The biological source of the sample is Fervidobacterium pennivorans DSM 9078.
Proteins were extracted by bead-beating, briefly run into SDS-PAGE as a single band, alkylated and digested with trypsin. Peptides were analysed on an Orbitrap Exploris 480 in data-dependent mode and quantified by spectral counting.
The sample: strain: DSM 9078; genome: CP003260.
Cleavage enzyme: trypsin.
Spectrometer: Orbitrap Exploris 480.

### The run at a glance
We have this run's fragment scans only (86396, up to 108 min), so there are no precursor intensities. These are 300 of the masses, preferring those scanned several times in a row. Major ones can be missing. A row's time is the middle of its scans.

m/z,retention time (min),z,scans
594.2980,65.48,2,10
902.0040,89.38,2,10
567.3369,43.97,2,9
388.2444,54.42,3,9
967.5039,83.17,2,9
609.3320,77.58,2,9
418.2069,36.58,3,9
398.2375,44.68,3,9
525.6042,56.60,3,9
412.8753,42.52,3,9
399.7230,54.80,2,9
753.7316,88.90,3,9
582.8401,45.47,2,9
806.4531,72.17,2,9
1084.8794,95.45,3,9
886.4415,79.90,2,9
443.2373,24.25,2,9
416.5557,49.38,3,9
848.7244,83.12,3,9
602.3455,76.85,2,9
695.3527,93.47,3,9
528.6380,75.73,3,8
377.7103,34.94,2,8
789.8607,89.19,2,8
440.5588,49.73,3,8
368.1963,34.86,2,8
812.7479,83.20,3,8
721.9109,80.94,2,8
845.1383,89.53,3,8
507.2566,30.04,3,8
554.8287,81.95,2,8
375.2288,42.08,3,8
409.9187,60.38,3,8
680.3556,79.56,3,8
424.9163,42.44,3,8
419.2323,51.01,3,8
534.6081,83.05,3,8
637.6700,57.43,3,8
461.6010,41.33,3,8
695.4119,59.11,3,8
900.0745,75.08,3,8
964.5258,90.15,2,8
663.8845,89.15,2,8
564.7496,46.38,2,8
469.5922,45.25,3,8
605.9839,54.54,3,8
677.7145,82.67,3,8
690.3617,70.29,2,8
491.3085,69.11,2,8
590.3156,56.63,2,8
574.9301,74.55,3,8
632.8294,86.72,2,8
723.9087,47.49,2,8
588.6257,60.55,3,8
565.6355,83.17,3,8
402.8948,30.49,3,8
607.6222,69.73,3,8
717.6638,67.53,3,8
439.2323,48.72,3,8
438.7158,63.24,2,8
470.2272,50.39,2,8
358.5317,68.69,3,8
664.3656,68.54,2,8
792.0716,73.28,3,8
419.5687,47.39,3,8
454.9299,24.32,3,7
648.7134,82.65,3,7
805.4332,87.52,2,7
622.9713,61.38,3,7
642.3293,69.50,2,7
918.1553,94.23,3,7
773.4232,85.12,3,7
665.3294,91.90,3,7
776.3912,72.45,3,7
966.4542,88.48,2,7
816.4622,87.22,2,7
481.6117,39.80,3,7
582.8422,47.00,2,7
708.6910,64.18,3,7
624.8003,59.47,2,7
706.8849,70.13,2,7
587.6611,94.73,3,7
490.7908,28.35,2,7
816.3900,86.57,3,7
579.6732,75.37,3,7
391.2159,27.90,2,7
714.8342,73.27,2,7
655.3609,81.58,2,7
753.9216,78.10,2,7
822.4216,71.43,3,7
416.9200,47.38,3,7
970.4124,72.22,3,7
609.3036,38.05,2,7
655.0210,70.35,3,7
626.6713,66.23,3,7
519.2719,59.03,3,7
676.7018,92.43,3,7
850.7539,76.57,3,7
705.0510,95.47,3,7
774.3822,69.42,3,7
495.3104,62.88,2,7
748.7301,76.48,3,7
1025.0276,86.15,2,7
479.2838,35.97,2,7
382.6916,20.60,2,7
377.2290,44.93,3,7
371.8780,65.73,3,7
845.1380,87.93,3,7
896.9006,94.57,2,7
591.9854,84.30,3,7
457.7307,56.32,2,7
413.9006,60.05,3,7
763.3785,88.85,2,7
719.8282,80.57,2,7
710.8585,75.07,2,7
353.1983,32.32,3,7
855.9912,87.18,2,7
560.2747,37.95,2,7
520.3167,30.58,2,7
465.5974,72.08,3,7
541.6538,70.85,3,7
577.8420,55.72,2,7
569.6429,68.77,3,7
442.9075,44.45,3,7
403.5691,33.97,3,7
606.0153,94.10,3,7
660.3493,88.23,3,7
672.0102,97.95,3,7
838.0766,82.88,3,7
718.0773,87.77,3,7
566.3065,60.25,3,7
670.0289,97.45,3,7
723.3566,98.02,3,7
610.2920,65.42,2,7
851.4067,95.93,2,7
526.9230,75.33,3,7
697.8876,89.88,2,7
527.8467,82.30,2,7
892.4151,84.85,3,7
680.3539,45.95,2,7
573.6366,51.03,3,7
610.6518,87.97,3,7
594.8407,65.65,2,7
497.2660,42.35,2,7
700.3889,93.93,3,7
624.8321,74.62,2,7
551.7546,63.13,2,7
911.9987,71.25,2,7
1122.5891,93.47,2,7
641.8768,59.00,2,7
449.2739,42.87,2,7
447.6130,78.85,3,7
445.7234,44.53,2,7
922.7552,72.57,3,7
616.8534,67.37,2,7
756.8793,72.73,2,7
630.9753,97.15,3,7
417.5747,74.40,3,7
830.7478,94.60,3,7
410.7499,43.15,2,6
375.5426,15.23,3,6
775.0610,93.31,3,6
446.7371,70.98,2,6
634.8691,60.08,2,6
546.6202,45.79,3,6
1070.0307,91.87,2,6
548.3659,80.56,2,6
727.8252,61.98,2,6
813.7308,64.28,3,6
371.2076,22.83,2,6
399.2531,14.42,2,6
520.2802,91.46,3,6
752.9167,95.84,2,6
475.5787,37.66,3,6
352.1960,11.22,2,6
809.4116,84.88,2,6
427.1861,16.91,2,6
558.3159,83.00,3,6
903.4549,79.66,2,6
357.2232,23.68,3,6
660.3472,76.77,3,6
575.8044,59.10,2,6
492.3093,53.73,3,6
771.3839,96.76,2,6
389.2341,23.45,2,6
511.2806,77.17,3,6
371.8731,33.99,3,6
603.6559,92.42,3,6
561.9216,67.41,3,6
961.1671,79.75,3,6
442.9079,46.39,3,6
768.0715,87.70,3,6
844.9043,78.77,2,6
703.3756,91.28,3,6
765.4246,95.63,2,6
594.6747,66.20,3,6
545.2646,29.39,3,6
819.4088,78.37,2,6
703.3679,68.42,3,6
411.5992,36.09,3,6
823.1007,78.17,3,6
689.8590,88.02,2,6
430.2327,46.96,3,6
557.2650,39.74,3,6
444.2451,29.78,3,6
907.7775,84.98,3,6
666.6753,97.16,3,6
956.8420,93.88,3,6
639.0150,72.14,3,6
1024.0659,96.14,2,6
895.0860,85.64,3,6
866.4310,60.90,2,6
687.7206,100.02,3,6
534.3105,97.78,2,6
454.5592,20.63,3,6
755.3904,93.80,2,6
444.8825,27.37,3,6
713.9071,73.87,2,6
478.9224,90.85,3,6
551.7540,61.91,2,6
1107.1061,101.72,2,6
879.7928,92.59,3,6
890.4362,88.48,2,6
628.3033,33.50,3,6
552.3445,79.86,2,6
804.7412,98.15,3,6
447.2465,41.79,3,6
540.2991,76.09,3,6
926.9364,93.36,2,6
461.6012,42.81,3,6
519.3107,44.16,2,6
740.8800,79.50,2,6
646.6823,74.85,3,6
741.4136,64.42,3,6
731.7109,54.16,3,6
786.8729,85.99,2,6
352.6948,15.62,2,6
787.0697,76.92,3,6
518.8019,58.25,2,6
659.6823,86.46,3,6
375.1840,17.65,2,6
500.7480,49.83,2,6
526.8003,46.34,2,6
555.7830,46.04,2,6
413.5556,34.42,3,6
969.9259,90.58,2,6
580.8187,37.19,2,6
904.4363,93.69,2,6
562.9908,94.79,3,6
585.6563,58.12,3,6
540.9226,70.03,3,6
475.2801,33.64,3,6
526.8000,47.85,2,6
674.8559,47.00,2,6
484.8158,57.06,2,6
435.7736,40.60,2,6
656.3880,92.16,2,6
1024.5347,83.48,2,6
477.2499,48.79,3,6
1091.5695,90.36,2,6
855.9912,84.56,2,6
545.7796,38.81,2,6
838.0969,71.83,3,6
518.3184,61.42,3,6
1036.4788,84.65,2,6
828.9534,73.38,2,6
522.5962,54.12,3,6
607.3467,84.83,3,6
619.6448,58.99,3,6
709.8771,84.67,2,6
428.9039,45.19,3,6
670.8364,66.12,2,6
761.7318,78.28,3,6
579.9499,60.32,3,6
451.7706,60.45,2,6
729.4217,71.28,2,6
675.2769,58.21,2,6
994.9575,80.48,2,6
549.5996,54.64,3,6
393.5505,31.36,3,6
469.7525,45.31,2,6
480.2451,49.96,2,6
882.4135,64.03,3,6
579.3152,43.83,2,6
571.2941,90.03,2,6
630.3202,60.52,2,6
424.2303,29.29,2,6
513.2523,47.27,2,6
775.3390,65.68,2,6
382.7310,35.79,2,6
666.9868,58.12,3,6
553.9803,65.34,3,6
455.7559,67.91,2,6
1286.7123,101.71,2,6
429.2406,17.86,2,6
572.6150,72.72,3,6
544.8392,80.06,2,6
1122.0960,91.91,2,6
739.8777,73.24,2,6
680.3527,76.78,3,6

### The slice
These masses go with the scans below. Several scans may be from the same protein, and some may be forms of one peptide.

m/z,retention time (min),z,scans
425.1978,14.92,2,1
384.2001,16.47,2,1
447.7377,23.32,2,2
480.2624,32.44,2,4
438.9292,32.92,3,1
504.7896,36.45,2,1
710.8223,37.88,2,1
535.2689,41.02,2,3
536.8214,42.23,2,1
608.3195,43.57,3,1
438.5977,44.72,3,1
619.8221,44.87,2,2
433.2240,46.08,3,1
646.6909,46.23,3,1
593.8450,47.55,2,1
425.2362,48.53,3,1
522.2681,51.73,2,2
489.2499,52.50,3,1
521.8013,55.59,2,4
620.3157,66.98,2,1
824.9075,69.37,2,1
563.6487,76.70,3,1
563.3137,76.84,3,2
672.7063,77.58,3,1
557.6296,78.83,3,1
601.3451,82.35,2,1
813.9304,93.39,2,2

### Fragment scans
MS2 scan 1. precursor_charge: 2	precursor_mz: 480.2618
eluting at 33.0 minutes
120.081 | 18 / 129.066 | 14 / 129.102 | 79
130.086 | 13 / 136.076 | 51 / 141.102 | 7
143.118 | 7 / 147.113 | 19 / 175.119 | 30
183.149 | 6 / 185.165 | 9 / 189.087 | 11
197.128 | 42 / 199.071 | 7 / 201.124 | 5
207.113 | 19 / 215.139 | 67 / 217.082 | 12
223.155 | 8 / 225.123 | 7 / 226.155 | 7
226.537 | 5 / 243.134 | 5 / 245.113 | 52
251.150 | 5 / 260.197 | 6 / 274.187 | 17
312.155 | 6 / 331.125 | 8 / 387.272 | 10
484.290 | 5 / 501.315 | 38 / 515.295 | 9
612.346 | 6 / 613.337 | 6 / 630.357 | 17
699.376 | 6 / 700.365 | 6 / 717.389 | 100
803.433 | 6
Assigned peaks: y6 = 717.389, a2 = 215.139, y4 = 501.315, y1 = 175.119, y5 = 630.357, y2 = 274.187, int. SE = 217.082, int. SE-CO = 189.087, y3 = 387.272, int. SEN = 331.125, b2-H2O = 225.123, int. SE-H2O = 199.071, b3-H2O = 312.155, y6-NH3 = 700.365, y5-H2O = 612.346, y6-H2O = 699.376, b2 = 243.134, y4-NH3 = 484.290, int. IS = 201.124
Suggested sequence: EISENIVR
Confidence: very strong, 99%
Competing matches: none close
From: L-lactate dehydrogenase (ldh, H9UDA3)

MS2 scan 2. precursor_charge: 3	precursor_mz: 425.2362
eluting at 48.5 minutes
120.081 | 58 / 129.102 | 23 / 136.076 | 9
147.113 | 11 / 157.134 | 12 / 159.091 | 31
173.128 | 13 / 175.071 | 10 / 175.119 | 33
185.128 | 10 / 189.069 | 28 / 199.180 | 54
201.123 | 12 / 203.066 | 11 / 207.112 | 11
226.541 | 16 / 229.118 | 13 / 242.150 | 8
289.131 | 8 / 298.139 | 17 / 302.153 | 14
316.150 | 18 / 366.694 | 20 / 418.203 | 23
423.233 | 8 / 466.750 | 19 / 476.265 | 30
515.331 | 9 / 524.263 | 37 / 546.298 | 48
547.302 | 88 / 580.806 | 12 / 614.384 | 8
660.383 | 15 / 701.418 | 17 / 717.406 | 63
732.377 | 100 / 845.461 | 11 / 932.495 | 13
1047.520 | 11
Assigned peaks: y5 = 732.377, a2 = 199.180, y4 = 546.298, y8²⁺ = 524.263, y1 = 175.119, imm. W = 159.091, y3 = 418.203, y5²⁺ = 366.694, y7²⁺ = 466.750, int. IDS = 316.150, int. IDS-H2O = 298.139, int. ID = 229.118, y7 = 932.495, int. SI-CO = 173.128, y9²⁺ = 580.806, int. SI = 201.123, y8 = 1047.520, y6 = 845.461, int. DS = 203.066, int. DS-CO = 175.071, y6²⁺ = 423.233
Suggested sequence: LIDSIWKNER
Confidence: very strong, 99%
Competing matches: none close
From: L-lactate dehydrogenase (ldh, H9UDA3)
Apparently also in the isolation window: MGIAAVMR, 2+, precursor 424.73. Ions: b2 = 189.069, b3 = 302.153, y4 = 476.265, y5 = 547.302, y6 = 660.383, y7 = 717.406

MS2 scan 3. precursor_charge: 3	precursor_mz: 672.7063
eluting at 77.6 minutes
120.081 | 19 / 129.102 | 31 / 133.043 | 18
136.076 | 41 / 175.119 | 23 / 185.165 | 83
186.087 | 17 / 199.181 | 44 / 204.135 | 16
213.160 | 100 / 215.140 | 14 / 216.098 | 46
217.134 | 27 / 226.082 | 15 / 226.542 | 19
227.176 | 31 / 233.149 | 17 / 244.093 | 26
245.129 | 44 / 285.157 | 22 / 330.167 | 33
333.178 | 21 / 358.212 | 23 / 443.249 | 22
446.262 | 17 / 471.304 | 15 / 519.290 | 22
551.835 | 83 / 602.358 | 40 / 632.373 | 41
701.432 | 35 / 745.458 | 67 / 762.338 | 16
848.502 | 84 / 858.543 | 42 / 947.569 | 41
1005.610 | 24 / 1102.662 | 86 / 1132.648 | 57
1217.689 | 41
Assigned peaks: a2 = 199.181, imm. Y = 136.076, y10 = 1217.689, y1-H2O = 129.102, b2 = 227.176
Suggested sequence: ILDETNLPNYLVNKIEK
Confidence: weak, 60%
Competing matches: something else (weak, 40%)
From: Phytoene dehydrogenase-like oxidoreductase (Ferpe_1066, H9UCD0), if the peptide is right

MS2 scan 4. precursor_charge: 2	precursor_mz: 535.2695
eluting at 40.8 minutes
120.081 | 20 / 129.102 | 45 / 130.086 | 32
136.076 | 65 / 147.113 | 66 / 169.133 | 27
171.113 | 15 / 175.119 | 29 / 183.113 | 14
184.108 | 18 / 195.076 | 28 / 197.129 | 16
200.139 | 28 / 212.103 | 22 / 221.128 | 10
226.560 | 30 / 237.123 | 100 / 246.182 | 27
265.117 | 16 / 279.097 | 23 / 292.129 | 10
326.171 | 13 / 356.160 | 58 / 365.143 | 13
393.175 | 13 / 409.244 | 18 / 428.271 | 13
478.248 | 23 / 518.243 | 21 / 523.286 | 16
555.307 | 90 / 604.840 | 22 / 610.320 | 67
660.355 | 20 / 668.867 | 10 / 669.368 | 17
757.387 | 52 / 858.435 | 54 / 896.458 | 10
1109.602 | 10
Assigned peaks: y5 = 610.320, y1 = 147.113, imm. Y = 136.076, y7 = 858.435, y6 = 757.387, y1-H2O = 129.102, y1-NH3 = 130.086, b2-NH3 = 195.076, y2 = 246.182, y8²⁺ = 478.248, b2 = 212.103, imm. F = 120.081, a2 = 184.108, y3 = 409.244, y4 = 523.286, int. SNY = 365.143
Suggested sequence: NPTFSNYVK
Confidence: very strong, 99%
Competing matches: none close
From: Carbohydrate ABC transporter membrane protein 2, CUT1 family (Ferpe_0506, H9UAV1)

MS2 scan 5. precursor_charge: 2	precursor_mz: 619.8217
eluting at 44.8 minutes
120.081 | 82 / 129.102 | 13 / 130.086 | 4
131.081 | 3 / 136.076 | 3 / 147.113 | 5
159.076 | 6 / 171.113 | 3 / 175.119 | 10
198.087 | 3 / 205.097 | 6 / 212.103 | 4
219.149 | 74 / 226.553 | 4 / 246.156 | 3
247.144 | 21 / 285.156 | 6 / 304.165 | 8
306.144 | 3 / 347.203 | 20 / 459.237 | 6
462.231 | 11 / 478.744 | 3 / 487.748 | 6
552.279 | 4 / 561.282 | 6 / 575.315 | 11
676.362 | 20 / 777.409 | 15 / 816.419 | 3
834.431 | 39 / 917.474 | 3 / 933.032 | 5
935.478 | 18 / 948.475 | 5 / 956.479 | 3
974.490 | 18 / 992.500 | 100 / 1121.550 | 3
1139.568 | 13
Assigned peaks: y10 = 992.500, imm. F = 120.081, a2 = 219.149, y8 = 834.431, b2 = 247.144, y3 = 347.203, y6 = 676.362, y10-H2O = 974.490, y9 = 935.478, b8 = 777.409, y11 = 1139.568, y5 = 575.315, b5 = 462.231, y1 = 175.119, b3 = 304.165, y10-H2O²⁺ = 487.748, int. FG = 205.097, y11-H2O²⁺ = 561.282, int. GT = 159.076, y9-H2O²⁺ = 459.237, y8-H2O = 816.419, y9-H2O = 917.474, int. FGT = 306.144, int. GT-CO = 131.081, y11-H2O = 1121.550, y2 = 246.156
Suggested sequence: VFGTGTTLDTAR
Confidence: very strong, 99%
Competing matches: none close
From: L-lactate dehydrogenase (ldh, H9UDA3)

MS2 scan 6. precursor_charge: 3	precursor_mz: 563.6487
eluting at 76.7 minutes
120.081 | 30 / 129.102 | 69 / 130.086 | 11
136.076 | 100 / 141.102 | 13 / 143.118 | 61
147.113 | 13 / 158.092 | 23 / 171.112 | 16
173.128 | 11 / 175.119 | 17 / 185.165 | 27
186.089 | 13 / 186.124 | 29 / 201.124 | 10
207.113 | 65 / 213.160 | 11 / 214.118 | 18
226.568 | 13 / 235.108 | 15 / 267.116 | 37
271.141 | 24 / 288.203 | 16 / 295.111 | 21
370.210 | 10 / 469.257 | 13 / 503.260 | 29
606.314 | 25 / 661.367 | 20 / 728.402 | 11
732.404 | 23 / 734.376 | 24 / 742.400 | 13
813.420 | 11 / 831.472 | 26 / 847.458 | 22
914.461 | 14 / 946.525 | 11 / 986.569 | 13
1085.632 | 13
Assigned peaks: imm. F = 120.081, y4 = 606.314, y5 = 734.376, a2 = 158.092, y6 = 847.458, y1 = 175.119, b7 = 742.400, y3 = 469.257, b2 = 186.089, y7 = 946.525
Suggested sequence: NASLKDIVIQHFFR selected as M+1
Confidence: very strong, 99%
Competing matches: none close
From: Phytoene dehydrogenase-like oxidoreductase (Ferpe_1066, H9UCD0)

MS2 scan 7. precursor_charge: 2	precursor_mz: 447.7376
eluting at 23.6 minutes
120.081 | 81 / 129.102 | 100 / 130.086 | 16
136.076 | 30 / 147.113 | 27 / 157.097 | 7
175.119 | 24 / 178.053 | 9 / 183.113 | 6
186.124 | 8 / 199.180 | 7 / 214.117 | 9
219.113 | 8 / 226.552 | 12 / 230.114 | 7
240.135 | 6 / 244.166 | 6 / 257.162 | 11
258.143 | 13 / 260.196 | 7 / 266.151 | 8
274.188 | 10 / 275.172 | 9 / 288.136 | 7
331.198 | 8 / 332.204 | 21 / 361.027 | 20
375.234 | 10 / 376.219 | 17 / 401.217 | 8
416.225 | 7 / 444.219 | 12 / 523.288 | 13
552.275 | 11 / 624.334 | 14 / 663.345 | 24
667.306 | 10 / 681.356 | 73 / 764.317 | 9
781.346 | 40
Assigned peaks: y1-H2O = 129.102, imm. F = 120.081, y6 = 681.356, y1 = 147.113, y6-H2O = 663.345, y3 = 376.219, y1-NH3 = 130.086, y5 = 624.334, y2-NH3 = 258.143, y4 = 523.288, y2-H2O = 257.162, y2 = 275.172, b3 = 214.117, a3 = 186.124, int. TQ = 230.114, int. GV = 157.097
Suggested sequence: GGVGTFTQK
Confidence: very strong, 99%
Competing matches: none close
From: Phytoene dehydrogenase-like oxidoreductase (Ferpe_1066, H9UCD0)

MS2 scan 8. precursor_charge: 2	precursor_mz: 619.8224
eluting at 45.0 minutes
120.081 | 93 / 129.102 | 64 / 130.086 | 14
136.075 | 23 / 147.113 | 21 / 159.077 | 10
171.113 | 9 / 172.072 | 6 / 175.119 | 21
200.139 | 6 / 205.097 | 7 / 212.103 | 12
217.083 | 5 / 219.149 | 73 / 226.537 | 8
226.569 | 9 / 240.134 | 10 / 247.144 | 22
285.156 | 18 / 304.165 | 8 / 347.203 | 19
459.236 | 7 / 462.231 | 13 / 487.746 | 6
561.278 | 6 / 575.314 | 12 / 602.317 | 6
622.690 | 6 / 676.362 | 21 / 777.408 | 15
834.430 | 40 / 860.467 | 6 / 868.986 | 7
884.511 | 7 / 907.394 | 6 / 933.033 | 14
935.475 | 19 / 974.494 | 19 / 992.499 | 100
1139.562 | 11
The same precursor as scan 5 and at about the same time. Recurring here: scan 5's y1, y3, y5, y6, y8, y9, y10 and y11.
Assigned peaks: y10 = 992.499, imm. F = 120.081, a2 = 219.149, y8 = 834.430, b2 = 247.144, y6 = 676.362, y1 = 175.119, y10-H2O = 974.494, y3 = 347.203, y9 = 935.475, b8 = 777.408, b5 = 462.231, y5 = 575.314, y11 = 1139.562, int. GT = 159.077, b3 = 304.165, int. FG = 205.097, y9-H2O²⁺ = 459.236, y11-H2O²⁺ = 561.278, y10-H2O²⁺ = 487.746, int. DT = 217.083
Suggested sequence: VFGTGTTLDTAR
Confidence: very strong, 99%
Competing matches: none close
From: L-lactate dehydrogenase (ldh, H9UDA3)

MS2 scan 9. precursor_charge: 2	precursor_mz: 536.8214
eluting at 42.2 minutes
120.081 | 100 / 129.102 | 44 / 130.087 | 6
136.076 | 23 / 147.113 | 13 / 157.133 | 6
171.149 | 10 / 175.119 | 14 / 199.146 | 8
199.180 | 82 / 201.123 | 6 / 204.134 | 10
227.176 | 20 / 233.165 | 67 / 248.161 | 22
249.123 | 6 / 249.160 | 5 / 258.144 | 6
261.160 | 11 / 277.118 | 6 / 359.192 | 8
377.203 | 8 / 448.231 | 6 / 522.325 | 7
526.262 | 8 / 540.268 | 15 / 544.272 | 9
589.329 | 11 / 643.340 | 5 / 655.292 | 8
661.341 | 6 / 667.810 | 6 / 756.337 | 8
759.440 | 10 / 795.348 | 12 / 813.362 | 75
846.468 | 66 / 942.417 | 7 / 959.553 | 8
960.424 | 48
Assigned peaks: a2 = 199.180, y7 = 846.468, y1-H2O = 129.102, b2 = 227.176, y1 = 147.113, y5 = 589.329, y2 = 204.134, y8 = 959.553, y1-NH3 = 130.087
Suggested sequence: LLEKQKEGK
Confidence: strong, 85%
Competing matches: something else (very weak, 15%)
Apparently also in the isolation window: IFGTDYETK, 2+, precursor 537.26. Ions: y2 = 248.161, b2 = 261.160, y3 = 377.203, y4 = 540.268, y5 = 655.292, y6 = 756.337, y7 = 813.362

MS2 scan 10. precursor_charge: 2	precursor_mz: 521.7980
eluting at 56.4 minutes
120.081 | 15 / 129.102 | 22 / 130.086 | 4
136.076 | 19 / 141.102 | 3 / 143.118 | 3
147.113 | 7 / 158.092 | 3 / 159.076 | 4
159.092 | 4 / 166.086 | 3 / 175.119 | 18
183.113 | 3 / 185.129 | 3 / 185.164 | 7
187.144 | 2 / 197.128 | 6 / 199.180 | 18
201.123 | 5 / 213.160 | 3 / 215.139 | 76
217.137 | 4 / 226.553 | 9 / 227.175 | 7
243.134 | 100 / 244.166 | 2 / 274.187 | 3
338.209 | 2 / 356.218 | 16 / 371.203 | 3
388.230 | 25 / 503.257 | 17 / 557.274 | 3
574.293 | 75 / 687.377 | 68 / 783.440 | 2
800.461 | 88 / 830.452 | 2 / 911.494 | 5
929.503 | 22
Assigned peaks: b2 = 243.134, y7 = 800.461, a2 = 215.139, y5 = 574.293, y6 = 687.377, y3 = 388.230, y8 = 929.503, y1 = 175.119, int. LL-CO = 199.180, y4 = 503.257, b3 = 356.218, int. LL = 227.175, y8-H2O = 911.494, int. LA = 185.129, y2 = 274.187, y3-NH3 = 371.203, y1-NH3 = 158.092, y7-NH3 = 783.440, b3-H2O = 338.209
Suggested sequence: LELLADNVR
Confidence: very strong, 99%
Competing matches: none close
From: L-lactate dehydrogenase (ldh, H9UDA3)

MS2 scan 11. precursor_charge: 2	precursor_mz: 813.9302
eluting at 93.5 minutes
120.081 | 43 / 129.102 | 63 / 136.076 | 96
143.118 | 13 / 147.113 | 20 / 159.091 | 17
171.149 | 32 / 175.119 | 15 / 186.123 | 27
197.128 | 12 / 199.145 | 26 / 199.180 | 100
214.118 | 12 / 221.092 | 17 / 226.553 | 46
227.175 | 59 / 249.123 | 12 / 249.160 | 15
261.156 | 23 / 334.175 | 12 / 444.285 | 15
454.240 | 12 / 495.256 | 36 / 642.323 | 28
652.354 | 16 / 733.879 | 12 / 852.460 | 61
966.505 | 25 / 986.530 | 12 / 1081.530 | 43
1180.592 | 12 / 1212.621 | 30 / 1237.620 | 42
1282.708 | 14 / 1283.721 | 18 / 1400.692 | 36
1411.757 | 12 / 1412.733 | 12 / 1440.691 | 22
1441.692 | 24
Assigned peaks: a2 = 199.180, imm. Y = 136.076, y1-H2O = 129.102, y7 = 852.460, b2 = 227.175, y9 = 1081.530, imm. F = 120.081, y11 = 1237.620, y12 = 1400.692, y4 = 495.256, y5 = 642.323, y8 = 966.505, y2 = 261.156, y1 = 147.113, int. YG = 221.092, y10 = 1180.592, int. LYG = 334.175
Suggested sequence: ILYGVDNPLFSFNK
Confidence: very strong, 99%
Competing matches: none close
From: Phytoene dehydrogenase-like oxidoreductase (Ferpe_1066, H9UCD0)

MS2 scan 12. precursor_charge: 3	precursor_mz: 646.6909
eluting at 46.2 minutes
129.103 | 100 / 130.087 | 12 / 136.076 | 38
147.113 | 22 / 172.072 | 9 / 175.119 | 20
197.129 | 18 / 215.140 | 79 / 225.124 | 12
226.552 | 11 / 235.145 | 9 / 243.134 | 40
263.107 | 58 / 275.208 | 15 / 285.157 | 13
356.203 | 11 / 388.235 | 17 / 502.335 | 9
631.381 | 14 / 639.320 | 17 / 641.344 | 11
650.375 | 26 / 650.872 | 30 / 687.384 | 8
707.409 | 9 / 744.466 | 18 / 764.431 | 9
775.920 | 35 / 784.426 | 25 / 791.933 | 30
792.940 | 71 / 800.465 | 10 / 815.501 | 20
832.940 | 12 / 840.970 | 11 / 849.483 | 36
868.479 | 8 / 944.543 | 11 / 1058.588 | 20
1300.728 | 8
Against scan 10, the neutral mass is about 895.47 Da heavier. Recurring here: that scan's y1, y3, y6 and y7.
Assigned peaks: b14²⁺ = 775.920, y14²⁺ = 791.933, y11²⁺+i = 650.872, y11²⁺ = 650.375, y1 = 175.119, y3 = 388.235, b6 = 639.320, b15²⁺ = 832.940, b3 = 356.203, y7 = 800.465, y6 = 687.384
Suggested sequence: AQRPGETRLELLADNVR
Confidence: strong, 90%
Competing matches: none close
From: L-lactate dehydrogenase (ldh, H9UDA3)
Apparently also in the isolation window: ELIGNLNKNEALENIKK, 3+, precursor 647.37. Ions: y1 = 147.113, b2 = 243.134, y2 = 275.208, y4 = 502.335, y5 = 631.381, y6 = 744.466, y7 = 815.501, y8 = 944.543, y9 = 1058.588, y11 = 1300.728

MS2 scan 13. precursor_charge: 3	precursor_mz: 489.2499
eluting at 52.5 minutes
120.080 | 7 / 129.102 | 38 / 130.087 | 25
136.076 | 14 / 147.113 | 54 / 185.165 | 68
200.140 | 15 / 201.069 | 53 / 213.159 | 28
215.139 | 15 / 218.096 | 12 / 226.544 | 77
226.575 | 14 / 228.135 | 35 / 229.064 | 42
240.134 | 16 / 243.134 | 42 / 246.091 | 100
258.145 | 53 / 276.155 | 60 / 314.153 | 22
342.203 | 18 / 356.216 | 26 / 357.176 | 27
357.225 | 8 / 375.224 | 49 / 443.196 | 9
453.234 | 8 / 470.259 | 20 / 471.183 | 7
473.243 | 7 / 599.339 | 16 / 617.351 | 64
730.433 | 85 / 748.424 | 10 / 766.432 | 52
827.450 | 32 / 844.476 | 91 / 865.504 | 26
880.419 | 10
Assigned peaks: y2 = 276.155, y1 = 147.113, y2-H2O = 258.145, y1-H2O = 129.102, y1-NH3 = 130.087, b3-NH3 = 240.134, b2 = 200.140, y7 = 880.419, b3-H2O²⁺ = 120.080, b5 = 473.243
Suggested sequence: KAGDTIPC[+57.0215]ISFEK
Confidence: strong, 90%
Competing matches: none close
From: L-lactate dehydrogenase (ldh, H9UDA3)

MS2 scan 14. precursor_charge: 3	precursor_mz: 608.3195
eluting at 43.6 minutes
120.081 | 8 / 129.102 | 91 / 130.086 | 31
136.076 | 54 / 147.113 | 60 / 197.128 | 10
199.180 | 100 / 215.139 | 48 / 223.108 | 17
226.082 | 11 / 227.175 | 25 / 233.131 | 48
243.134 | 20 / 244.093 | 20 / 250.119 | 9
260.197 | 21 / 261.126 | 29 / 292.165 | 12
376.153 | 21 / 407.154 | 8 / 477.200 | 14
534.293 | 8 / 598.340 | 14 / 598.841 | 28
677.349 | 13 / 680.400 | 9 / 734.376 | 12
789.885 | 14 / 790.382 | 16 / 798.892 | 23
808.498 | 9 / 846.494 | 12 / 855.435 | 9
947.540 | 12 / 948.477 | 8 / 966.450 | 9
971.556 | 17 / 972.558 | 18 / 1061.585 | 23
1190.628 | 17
Assigned peaks: a2 = 199.180, y1-H2O = 129.102, y1 = 147.113, imm. Y = 136.076, int. IE-CO = 215.139, y1-NH3 = 130.086, b2 = 227.175, y9 = 1061.585, y13²⁺ = 798.892, y2 = 260.197, int. IE = 243.134, int. EN = 244.093, y10 = 1190.628, y13-NH3²⁺ = 790.382, y13-H2O²⁺ = 789.885, y11²⁺ = 677.349, y7 = 846.494, y8 = 947.540, y12²⁺ = 734.376, int. EN-H2O = 226.082, y14²⁺ = 855.435, int. ENY = 407.154
Suggested sequence: IIENYENTSKEEILK
Confidence: very strong, 99%
Competing matches: none close
From: Phytoene dehydrogenase-like oxidoreductase (Ferpe_1066, H9UCD0)

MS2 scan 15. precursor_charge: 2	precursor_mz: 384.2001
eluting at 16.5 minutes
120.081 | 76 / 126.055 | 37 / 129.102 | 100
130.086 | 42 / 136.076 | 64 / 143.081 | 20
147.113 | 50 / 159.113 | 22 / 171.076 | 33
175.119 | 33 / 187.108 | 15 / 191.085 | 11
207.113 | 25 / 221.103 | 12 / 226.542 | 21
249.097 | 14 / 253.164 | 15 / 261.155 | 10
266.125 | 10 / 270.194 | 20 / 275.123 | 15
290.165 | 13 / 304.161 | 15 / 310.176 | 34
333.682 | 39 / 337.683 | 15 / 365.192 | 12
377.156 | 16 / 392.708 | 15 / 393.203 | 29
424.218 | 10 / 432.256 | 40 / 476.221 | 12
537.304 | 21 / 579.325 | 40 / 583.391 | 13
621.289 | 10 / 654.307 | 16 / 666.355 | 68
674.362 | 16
Assigned peaks: y1-H2O = 129.102, imm. Y = 136.076, y1 = 147.113, y1-NH3 = 130.086, y6 = 654.307, y2-NH3 = 187.108, y3 = 261.155, y4 = 424.218, b6 = 621.289
Suggested sequence: ITEYGGK
Confidence: strong, 95%
Competing matches: none close
From: Phytoene dehydrogenase-like oxidoreductase (Ferpe_1066, H9UCD0)

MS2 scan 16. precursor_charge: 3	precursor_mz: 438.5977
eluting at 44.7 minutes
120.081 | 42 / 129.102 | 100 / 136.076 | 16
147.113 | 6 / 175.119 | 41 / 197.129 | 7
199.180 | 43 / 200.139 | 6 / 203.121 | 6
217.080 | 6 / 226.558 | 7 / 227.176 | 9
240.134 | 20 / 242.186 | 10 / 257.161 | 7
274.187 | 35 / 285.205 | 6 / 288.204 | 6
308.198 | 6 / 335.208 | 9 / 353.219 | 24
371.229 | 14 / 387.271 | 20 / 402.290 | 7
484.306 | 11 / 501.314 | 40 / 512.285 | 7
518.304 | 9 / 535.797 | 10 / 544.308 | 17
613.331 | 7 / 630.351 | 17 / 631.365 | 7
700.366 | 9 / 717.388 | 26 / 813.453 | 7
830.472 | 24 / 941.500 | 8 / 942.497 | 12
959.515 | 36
Relative to scan 1, this peptide measures about 354.26 Da heavier. The peaks in common include that scan's y1, y2, y3, y4, y5 and y6.
Assigned peaks: a2 = 199.180, y1 = 175.119, y4 = 501.314, y8 = 959.515, y2 = 274.187, y6 = 717.388, int. IKE-H2O = 353.219, y7 = 830.472, y3 = 387.271, y5 = 630.351, y9²⁺ = 544.308, int. IKE = 371.229, y8-NH3 = 942.497, int. IK = 242.186, y9-NH3²⁺ = 535.797, y6-NH3 = 700.366, b2 = 227.176, y8-H2O = 941.500, y2-NH3 = 257.161, y5-NH3 = 613.331, y7-NH3 = 813.453, b9-NH3²⁺ = 512.285, int. SE = 217.080
Suggested sequence: IIKEISENIVR
Confidence: very strong, 99%
Competing matches: none close
From: L-lactate dehydrogenase (ldh, H9UDA3)

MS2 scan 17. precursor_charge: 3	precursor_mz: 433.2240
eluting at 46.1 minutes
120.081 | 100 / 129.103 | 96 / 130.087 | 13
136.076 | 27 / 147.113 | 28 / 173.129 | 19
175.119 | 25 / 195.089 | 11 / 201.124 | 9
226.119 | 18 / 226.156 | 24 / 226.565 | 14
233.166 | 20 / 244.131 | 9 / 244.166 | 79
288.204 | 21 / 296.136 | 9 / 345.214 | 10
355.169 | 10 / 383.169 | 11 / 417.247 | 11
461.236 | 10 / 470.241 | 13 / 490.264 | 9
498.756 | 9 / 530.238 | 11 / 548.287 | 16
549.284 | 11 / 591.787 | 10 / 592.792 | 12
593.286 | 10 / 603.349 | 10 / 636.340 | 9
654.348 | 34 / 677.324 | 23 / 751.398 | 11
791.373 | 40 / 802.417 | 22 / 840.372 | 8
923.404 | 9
Assigned peaks: imm. F = 120.081, y1-H2O = 129.103, y2 = 244.166, y1 = 147.113, imm. Y = 136.076, y2-H2O = 226.156, y6 = 802.417, a2 = 173.129, y1-NH3 = 130.087, y7²⁺ = 470.241, y10²⁺ = 592.792, int. GH = 195.089, int. STGH = 383.169, y7-H2O²⁺ = 461.236, y3 = 345.214, y4-H2O = 490.264, b2 = 201.124, y8²⁺ = 498.756, int. TGH = 296.136
Suggested sequence: ISTGHFFYTPK
Confidence: very strong, 99%
Competing matches: none close
From: Phytoene dehydrogenase-like oxidoreductase (Ferpe_1066, H9UCD0)

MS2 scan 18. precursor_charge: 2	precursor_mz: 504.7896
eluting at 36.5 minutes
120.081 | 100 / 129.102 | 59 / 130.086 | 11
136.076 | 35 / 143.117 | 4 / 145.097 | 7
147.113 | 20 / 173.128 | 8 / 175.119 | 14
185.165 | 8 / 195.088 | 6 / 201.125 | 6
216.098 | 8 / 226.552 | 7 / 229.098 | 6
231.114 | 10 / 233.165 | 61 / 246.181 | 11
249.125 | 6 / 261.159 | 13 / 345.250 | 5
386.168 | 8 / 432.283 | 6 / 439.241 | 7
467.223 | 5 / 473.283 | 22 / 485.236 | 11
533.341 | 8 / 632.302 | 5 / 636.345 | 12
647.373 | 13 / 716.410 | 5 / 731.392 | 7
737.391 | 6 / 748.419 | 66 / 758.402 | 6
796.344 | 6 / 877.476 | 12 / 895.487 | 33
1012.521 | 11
Assigned peaks: imm. F = 120.081, y7 = 748.419, a2 = 233.165, y1-H2O = 129.102, y8 = 895.487, y1 = 147.113, y6 = 647.373, b2 = 261.159, y8-H2O = 877.476, y2 = 246.181, y1-NH3 = 130.086, int. FT-H2O = 231.114, int. TN = 216.098, y8-H2O²⁺ = 439.241, y7-NH3 = 731.392, y4 = 432.283, int. FT = 249.125, y3 = 345.250
Suggested sequence: IFTNTSVVK
Confidence: very strong, 99%
Competing matches: none close
From: Phytoene dehydrogenase-like oxidoreductase (Ferpe_1066, H9UCD0)
Apparently also in the isolation window: ATDSKGAFTYGQLR, 3+, precursor 505.59. Ions: y1 = 175.119, y4 = 473.283, y5 = 636.345, y6 = 737.391, y9 = 1012.521

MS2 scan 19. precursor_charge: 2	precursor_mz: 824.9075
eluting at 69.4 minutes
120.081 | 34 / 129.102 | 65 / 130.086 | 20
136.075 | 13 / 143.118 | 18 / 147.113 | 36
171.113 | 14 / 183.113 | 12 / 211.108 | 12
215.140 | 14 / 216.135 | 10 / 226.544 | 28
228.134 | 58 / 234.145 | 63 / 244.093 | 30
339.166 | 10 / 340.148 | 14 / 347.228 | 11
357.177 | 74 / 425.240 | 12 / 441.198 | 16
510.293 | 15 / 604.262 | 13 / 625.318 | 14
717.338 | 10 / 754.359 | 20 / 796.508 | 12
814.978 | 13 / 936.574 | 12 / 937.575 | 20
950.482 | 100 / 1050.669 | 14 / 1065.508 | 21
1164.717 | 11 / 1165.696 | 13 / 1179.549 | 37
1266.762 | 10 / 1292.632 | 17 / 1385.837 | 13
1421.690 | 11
Assigned peaks: y8 = 950.482, b3 = 357.177, y1-H2O = 129.102, y2 = 234.145, b2 = 228.134, y10 = 1179.549, y1 = 147.113, int. NE = 244.093, y9 = 1065.508, y6 = 754.359, y1-NH3 = 130.086, y11 = 1292.632, int. DPVE = 441.198, y4 = 510.293, y5 = 625.318, b3-NH3 = 340.148, imm. Y = 136.075, int. PVEDY = 604.262, b2-NH3 = 211.108, y12 = 1421.690, y3 = 347.228, y2-H2O = 216.135, b3-H2O = 339.166
Suggested sequence: INELNDPVEDYISK
Confidence: very strong, 99%
Competing matches: none close
From: Phytoene dehydrogenase-like oxidoreductase (Ferpe_1066, H9UCD0)

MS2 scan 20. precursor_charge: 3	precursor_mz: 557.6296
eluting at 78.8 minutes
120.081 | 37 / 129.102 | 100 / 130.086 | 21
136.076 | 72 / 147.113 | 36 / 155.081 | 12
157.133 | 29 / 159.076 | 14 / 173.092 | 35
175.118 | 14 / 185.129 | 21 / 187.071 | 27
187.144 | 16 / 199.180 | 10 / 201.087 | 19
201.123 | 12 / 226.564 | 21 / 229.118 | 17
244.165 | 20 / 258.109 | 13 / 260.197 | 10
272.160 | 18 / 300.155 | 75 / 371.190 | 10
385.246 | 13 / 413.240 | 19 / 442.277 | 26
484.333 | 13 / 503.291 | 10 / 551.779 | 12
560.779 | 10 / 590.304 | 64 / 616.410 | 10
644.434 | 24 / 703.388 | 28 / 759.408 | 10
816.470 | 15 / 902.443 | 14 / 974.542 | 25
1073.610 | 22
Assigned peaks: y1-H2O = 129.102, imm. F = 120.081, y1 = 147.113, a2 = 173.092, y1-NH3 = 130.086, b2 = 201.087, b3 = 258.109, b11-H2O²⁺ = 551.779, y7 = 759.408, b11²⁺ = 560.779
Suggested sequence: AEGEALDLLHASAVFK
Confidence: strong, 90%
Competing matches: none close
From: L-lactate dehydrogenase (ldh, H9UDA3)

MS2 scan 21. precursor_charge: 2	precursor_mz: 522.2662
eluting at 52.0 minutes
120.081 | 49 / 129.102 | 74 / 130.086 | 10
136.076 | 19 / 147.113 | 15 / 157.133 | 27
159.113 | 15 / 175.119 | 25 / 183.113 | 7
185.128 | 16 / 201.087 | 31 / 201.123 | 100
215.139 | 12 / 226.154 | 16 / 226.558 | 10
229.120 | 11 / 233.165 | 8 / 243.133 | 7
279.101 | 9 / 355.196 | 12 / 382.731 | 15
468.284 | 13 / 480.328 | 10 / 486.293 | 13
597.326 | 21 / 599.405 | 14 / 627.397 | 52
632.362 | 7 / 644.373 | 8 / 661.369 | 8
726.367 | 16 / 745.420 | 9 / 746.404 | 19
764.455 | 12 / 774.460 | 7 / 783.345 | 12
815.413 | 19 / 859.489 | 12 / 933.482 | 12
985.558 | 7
Assigned peaks: no ion series assigned
Suggested sequence: no peptide assigned

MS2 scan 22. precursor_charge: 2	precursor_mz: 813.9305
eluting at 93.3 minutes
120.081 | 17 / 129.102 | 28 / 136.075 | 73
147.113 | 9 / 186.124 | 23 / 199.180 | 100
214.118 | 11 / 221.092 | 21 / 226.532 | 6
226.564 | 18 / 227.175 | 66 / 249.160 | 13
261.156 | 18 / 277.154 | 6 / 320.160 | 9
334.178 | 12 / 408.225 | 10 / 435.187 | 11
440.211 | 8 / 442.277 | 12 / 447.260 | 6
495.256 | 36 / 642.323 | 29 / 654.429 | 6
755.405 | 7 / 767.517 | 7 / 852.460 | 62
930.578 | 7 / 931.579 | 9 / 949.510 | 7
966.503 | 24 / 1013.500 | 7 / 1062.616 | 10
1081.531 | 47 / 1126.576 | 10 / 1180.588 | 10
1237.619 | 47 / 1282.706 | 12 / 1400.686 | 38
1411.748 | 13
Same precursor as scan 11 and at about the same time. Shared peaks include scan 11's y4, y5, y7, y8, y9, y10, y11 and y12.
Assigned peaks: a2 = 199.180, imm. Y = 136.075, b2 = 227.175, y7 = 852.460, y11 = 1237.619, y9 = 1081.531, y12 = 1400.686, y4 = 495.256, y5 = 642.323, y1-H2O = 129.102, y8 = 966.503, int. YG = 221.092, y2 = 261.156, imm. F = 120.081, int. LY-CO = 249.160, int. LYG = 334.178, int. YGVD = 435.187, y10 = 1180.588, y3 = 408.225, y1 = 147.113, int. YGV = 320.160, int. DNPL = 440.211, y6 = 755.405, b4 = 447.260, int. LY = 277.154
Suggested sequence: ILYGVDNPLFSFNK
Confidence: very strong, 99%
Competing matches: none close
From: Phytoene dehydrogenase-like oxidoreductase (Ferpe_1066, H9UCD0)
Apparently also in the isolation window: NVEGYMYIVLPVRA, 2+, precursor 812.43. Ions: b2 = 214.118, y4 = 442.277, y6 = 654.429, y7 = 767.517, y8 = 930.578

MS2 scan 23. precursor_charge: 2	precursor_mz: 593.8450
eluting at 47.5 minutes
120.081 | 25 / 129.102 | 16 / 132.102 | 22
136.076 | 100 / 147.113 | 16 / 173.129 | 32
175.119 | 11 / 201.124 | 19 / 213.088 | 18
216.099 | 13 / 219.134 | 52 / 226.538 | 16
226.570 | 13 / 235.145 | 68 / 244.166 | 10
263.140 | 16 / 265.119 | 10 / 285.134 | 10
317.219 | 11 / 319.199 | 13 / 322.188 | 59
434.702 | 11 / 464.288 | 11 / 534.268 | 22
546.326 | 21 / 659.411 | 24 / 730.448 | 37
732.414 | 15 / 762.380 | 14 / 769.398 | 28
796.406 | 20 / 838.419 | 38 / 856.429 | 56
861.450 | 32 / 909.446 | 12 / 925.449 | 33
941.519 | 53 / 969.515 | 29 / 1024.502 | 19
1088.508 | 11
Assigned peaks: y8 = 730.448, y7 = 659.411, y6 = 546.326, y2-NH3 = 201.124, y1-H2O = 129.102, y1 = 147.113, y3 = 319.199
Suggested sequence: GATNLAIGAVTAK
Confidence: strong, 90%
Competing matches: none close
From: L-lactate dehydrogenase (ldh, H9UDA3)

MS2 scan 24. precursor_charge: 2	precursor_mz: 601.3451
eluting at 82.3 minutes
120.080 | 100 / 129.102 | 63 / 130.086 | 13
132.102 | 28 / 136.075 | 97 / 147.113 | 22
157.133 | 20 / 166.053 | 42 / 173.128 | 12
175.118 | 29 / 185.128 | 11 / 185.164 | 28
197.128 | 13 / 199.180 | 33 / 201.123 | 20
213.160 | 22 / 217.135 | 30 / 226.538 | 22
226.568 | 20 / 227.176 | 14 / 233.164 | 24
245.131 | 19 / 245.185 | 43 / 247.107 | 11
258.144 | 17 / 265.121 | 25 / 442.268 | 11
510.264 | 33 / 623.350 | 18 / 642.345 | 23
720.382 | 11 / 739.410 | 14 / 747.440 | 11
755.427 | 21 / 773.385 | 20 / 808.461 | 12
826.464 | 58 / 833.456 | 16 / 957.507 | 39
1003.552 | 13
Assigned peaks: b8 = 826.464, y2 = 245.185, b9 = 957.507, y1 = 132.102, b7 = 755.427, a2 = 157.133, y2-H2O = 227.176, b8-H2O = 808.461, b2 = 185.128, b4 = 442.268
Suggested sequence: AIKEIEAAMLI
Confidence: strong, 90%
Competing matches: none close
From: L-lactate dehydrogenase (ldh, H9UDA3)

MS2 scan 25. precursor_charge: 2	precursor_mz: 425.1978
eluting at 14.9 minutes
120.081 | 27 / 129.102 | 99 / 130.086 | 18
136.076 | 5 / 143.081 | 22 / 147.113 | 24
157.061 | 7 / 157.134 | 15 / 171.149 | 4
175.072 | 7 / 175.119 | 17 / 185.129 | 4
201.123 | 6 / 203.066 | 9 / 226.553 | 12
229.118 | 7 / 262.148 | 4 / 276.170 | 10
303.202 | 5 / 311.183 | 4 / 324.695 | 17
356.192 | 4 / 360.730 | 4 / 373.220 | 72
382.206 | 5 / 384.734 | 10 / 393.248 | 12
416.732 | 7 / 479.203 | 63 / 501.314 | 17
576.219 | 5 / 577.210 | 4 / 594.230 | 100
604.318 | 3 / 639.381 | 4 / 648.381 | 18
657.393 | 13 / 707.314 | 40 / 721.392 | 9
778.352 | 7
Assigned peaks: y5 = 594.230, y4 = 479.203, y6 = 707.314, b2 = 143.081, y1 = 175.119, y7 = 778.352, y5-H2O = 576.219, y2 = 262.148
Suggested sequence: AAIDGC[+57.0215]SR
Confidence: very strong, 99%
Competing matches: none close
From: Carbohydrate ABC transporter membrane protein 2, CUT1 family (Ferpe_0506, H9UAV1)

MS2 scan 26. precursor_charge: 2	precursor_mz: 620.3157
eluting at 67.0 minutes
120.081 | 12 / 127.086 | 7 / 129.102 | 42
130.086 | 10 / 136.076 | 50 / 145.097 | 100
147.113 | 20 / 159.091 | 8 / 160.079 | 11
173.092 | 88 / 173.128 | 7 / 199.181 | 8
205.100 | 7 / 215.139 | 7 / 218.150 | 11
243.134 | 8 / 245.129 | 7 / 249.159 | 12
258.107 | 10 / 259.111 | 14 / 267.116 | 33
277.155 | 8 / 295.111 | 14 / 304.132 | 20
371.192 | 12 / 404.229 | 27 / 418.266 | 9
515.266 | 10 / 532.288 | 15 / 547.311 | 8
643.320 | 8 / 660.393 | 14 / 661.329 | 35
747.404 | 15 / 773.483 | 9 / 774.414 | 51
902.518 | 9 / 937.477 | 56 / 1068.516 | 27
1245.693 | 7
Assigned peaks: imm. Y = 136.076, y1-H2O = 129.102, y1 = 147.113, y6 = 747.404, imm. F = 120.081, y1-NH3 = 130.086
Suggested sequence: ESIYPFIENK
Confidence: weak, 60%
Competing matches: something else (weak, 40%)
From: Phytoene dehydrogenase-like oxidoreductase (Ferpe_1066, H9UCD0), if the peptide is right

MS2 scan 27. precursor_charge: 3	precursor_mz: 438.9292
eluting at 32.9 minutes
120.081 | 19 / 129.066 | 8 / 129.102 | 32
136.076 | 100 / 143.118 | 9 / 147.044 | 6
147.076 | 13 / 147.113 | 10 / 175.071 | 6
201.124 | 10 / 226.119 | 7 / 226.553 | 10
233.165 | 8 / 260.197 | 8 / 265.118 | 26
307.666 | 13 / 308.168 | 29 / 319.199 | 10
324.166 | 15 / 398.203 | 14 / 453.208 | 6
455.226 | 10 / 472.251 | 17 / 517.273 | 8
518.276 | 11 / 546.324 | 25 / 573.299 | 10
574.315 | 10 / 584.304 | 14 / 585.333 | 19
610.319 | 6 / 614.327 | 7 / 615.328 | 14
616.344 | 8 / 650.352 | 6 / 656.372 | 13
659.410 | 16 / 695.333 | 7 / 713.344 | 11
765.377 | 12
Compared with scan 23, this peptide measures about 128.09 Da heavier. Recurring here: scan 23's y1, y3, y6 and y7.
Assigned peaks: y1-H2O = 129.102, y6 = 546.324, b3-H2O²⁺ = 120.081, b6 = 585.333, b5 = 472.251, y7 = 659.410, b7 = 656.372, y3 = 319.199, b5-NH3 = 455.226, y2-NH3 = 201.124, y1 = 147.113
Suggested sequence: KGATNLAIGAVTAK
Confidence: strong, 90%
Competing matches: none close
From: L-lactate dehydrogenase (ldh, H9UDA3)

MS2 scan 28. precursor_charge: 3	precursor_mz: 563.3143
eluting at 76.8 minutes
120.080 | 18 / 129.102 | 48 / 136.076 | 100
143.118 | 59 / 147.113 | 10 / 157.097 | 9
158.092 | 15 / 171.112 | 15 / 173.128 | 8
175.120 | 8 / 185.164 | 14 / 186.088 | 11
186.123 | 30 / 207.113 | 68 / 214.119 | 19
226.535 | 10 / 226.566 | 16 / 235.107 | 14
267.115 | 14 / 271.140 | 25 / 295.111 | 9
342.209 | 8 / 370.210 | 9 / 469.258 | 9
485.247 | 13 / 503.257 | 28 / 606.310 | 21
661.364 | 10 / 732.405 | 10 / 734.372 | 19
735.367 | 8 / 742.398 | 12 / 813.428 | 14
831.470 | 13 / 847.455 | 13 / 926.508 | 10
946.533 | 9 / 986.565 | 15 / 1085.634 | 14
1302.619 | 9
Assigned peaks: y4 = 606.310, y5 = 734.372, imm. F = 120.080, a2 = 158.092, y6 = 847.455, b7 = 742.398, b2 = 186.088, y7 = 946.533, y3 = 469.258, y1 = 175.120
Suggested sequence: NASLKDIVIQHFFR
Confidence: very strong, 99%
Competing matches: none close
From: Phytoene dehydrogenase-like oxidoreductase (Ferpe_1066, H9UCD0)

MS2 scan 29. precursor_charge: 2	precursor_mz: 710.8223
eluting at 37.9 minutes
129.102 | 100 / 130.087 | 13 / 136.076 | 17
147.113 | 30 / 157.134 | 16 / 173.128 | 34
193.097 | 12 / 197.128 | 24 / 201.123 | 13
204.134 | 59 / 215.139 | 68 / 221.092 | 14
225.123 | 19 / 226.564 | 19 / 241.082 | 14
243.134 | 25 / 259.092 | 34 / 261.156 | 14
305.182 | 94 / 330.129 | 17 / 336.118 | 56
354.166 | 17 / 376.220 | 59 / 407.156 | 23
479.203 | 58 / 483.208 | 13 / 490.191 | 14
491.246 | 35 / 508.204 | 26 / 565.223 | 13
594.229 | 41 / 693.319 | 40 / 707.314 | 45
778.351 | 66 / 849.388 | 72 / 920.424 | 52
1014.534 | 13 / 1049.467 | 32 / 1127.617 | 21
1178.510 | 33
Compared with scan 25, the neutral mass is about 571.25 Da heavier. Shared peaks include that scan's y4, y5, y6 and y7.
Assigned peaks: y8 = 849.388, a2 = 215.139, y7 = 778.351, y4 = 479.203, y9 = 920.424, y6 = 707.314, y5 = 594.229, y11 = 1178.510, y10 = 1049.467, b2 = 243.134, b2-H2O = 225.123, int. EEA = 330.129, b4-H2O = 483.208
Suggested sequence: EIEEAAAIDGC[+57.0215]SR
Confidence: very strong, 99%
Competing matches: none close
From: Carbohydrate ABC transporter membrane protein 2, CUT1 family (Ferpe_0506, H9UAV1)

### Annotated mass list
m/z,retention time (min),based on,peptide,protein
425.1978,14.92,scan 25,AAIDGC[+57.0215]SR,"Carbohydrate ABC transporter membrane protein 2, CUT1 family (H9UAV1)"
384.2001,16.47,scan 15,ITEYGGK,Phytoene dehydrogenase-like oxidoreductase (H9UCD0)
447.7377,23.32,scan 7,GGVGTFTQK,Phytoene dehydrogenase-like oxidoreductase (H9UCD0)
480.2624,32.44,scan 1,EISENIVR,ldh
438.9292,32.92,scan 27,KGATNLAIGAVTAK,ldh
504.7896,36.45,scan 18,IFTNTSVVK,Phytoene dehydrogenase-like oxidoreductase (H9UCD0)
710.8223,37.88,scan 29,EIEEAAAIDGC[+57.0215]SR,"Carbohydrate ABC transporter membrane protein 2, CUT1 family (H9UAV1)"
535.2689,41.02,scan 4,NPTFSNYVK,"Carbohydrate ABC transporter membrane protein 2, CUT1 family (H9UAV1)"
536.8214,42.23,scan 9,LLEKQKEGK,-
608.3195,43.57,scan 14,IIENYENTSKEEILK,Phytoene dehydrogenase-like oxidoreductase (H9UCD0)
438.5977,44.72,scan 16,IIKEISENIVR,ldh
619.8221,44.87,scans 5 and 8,VFGTGTTLDTAR,ldh
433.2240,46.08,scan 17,ISTGHFFYTPK,Phytoene dehydrogenase-like oxidoreductase (H9UCD0)
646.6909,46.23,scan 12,AQRPGETRLELLADNVR,ldh
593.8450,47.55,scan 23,GATNLAIGAVTAK,ldh
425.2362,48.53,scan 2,LIDSIWKNER,ldh
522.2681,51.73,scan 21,unknown,-
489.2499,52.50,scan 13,KAGDTIPC[+57.0215]ISFEK,ldh
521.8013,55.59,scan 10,LELLADNVR,ldh
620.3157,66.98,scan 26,ESIYPFIENK (uncertain),"Phytoene dehydrogenase-like oxidoreductase (H9UCD0), if the peptide is right"
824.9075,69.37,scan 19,INELNDPVEDYISK,Phytoene dehydrogenase-like oxidoreductase (H9UCD0)
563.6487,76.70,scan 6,NASLKDIVIQHFFR selected as M+1,Phytoene dehydrogenase-like oxidoreductase (H9UCD0)
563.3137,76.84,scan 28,NASLKDIVIQHFFR,Phytoene dehydrogenase-like oxidoreductase (H9UCD0)
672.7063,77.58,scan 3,ILDETNLPNYLVNKIEK (uncertain),"Phytoene dehydrogenase-like oxidoreductase (H9UCD0), if the peptide is right"
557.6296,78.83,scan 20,AEGEALDLLHASAVFK,ldh
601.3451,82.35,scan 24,AIKEIEAAMLI,ldh
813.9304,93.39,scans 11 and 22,ILYGVDNPLFSFNK,Phytoene dehydrogenase-like oxidoreductase (H9UCD0)

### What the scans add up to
- Scans 1, 2, 5, 8, 10, 12, 13, 16, 20, 23, 24 and 27: 11 peptides of L-lactate dehydrogenase (ldh, H9UDA3). These scans cover residues 38-53, 78-105, 137-148, 200-212, 228-251 and 302-312 of its 312 residues.
- Scans 4, 25 and 29: 3 peptides of Carbohydrate ABC transporter membrane protein 2, CUT1 family (Ferpe_0506, H9UAV1). These scans cover residues 54-62 and 170-182 of its 281 residues.
- Scans 6, 7, 11, 14, 15, 17, 18, 19, 22 and 28: 8 peptides of Phytoene dehydrogenase-like oxidoreductase (Ferpe_1066, H9UCD0). These scans cover residues 137-150, 178-191, 195-208, 230-238, 243-258, 338-348 and 363-377 of its 533 residues. Scans 3 and 26 may belong here too.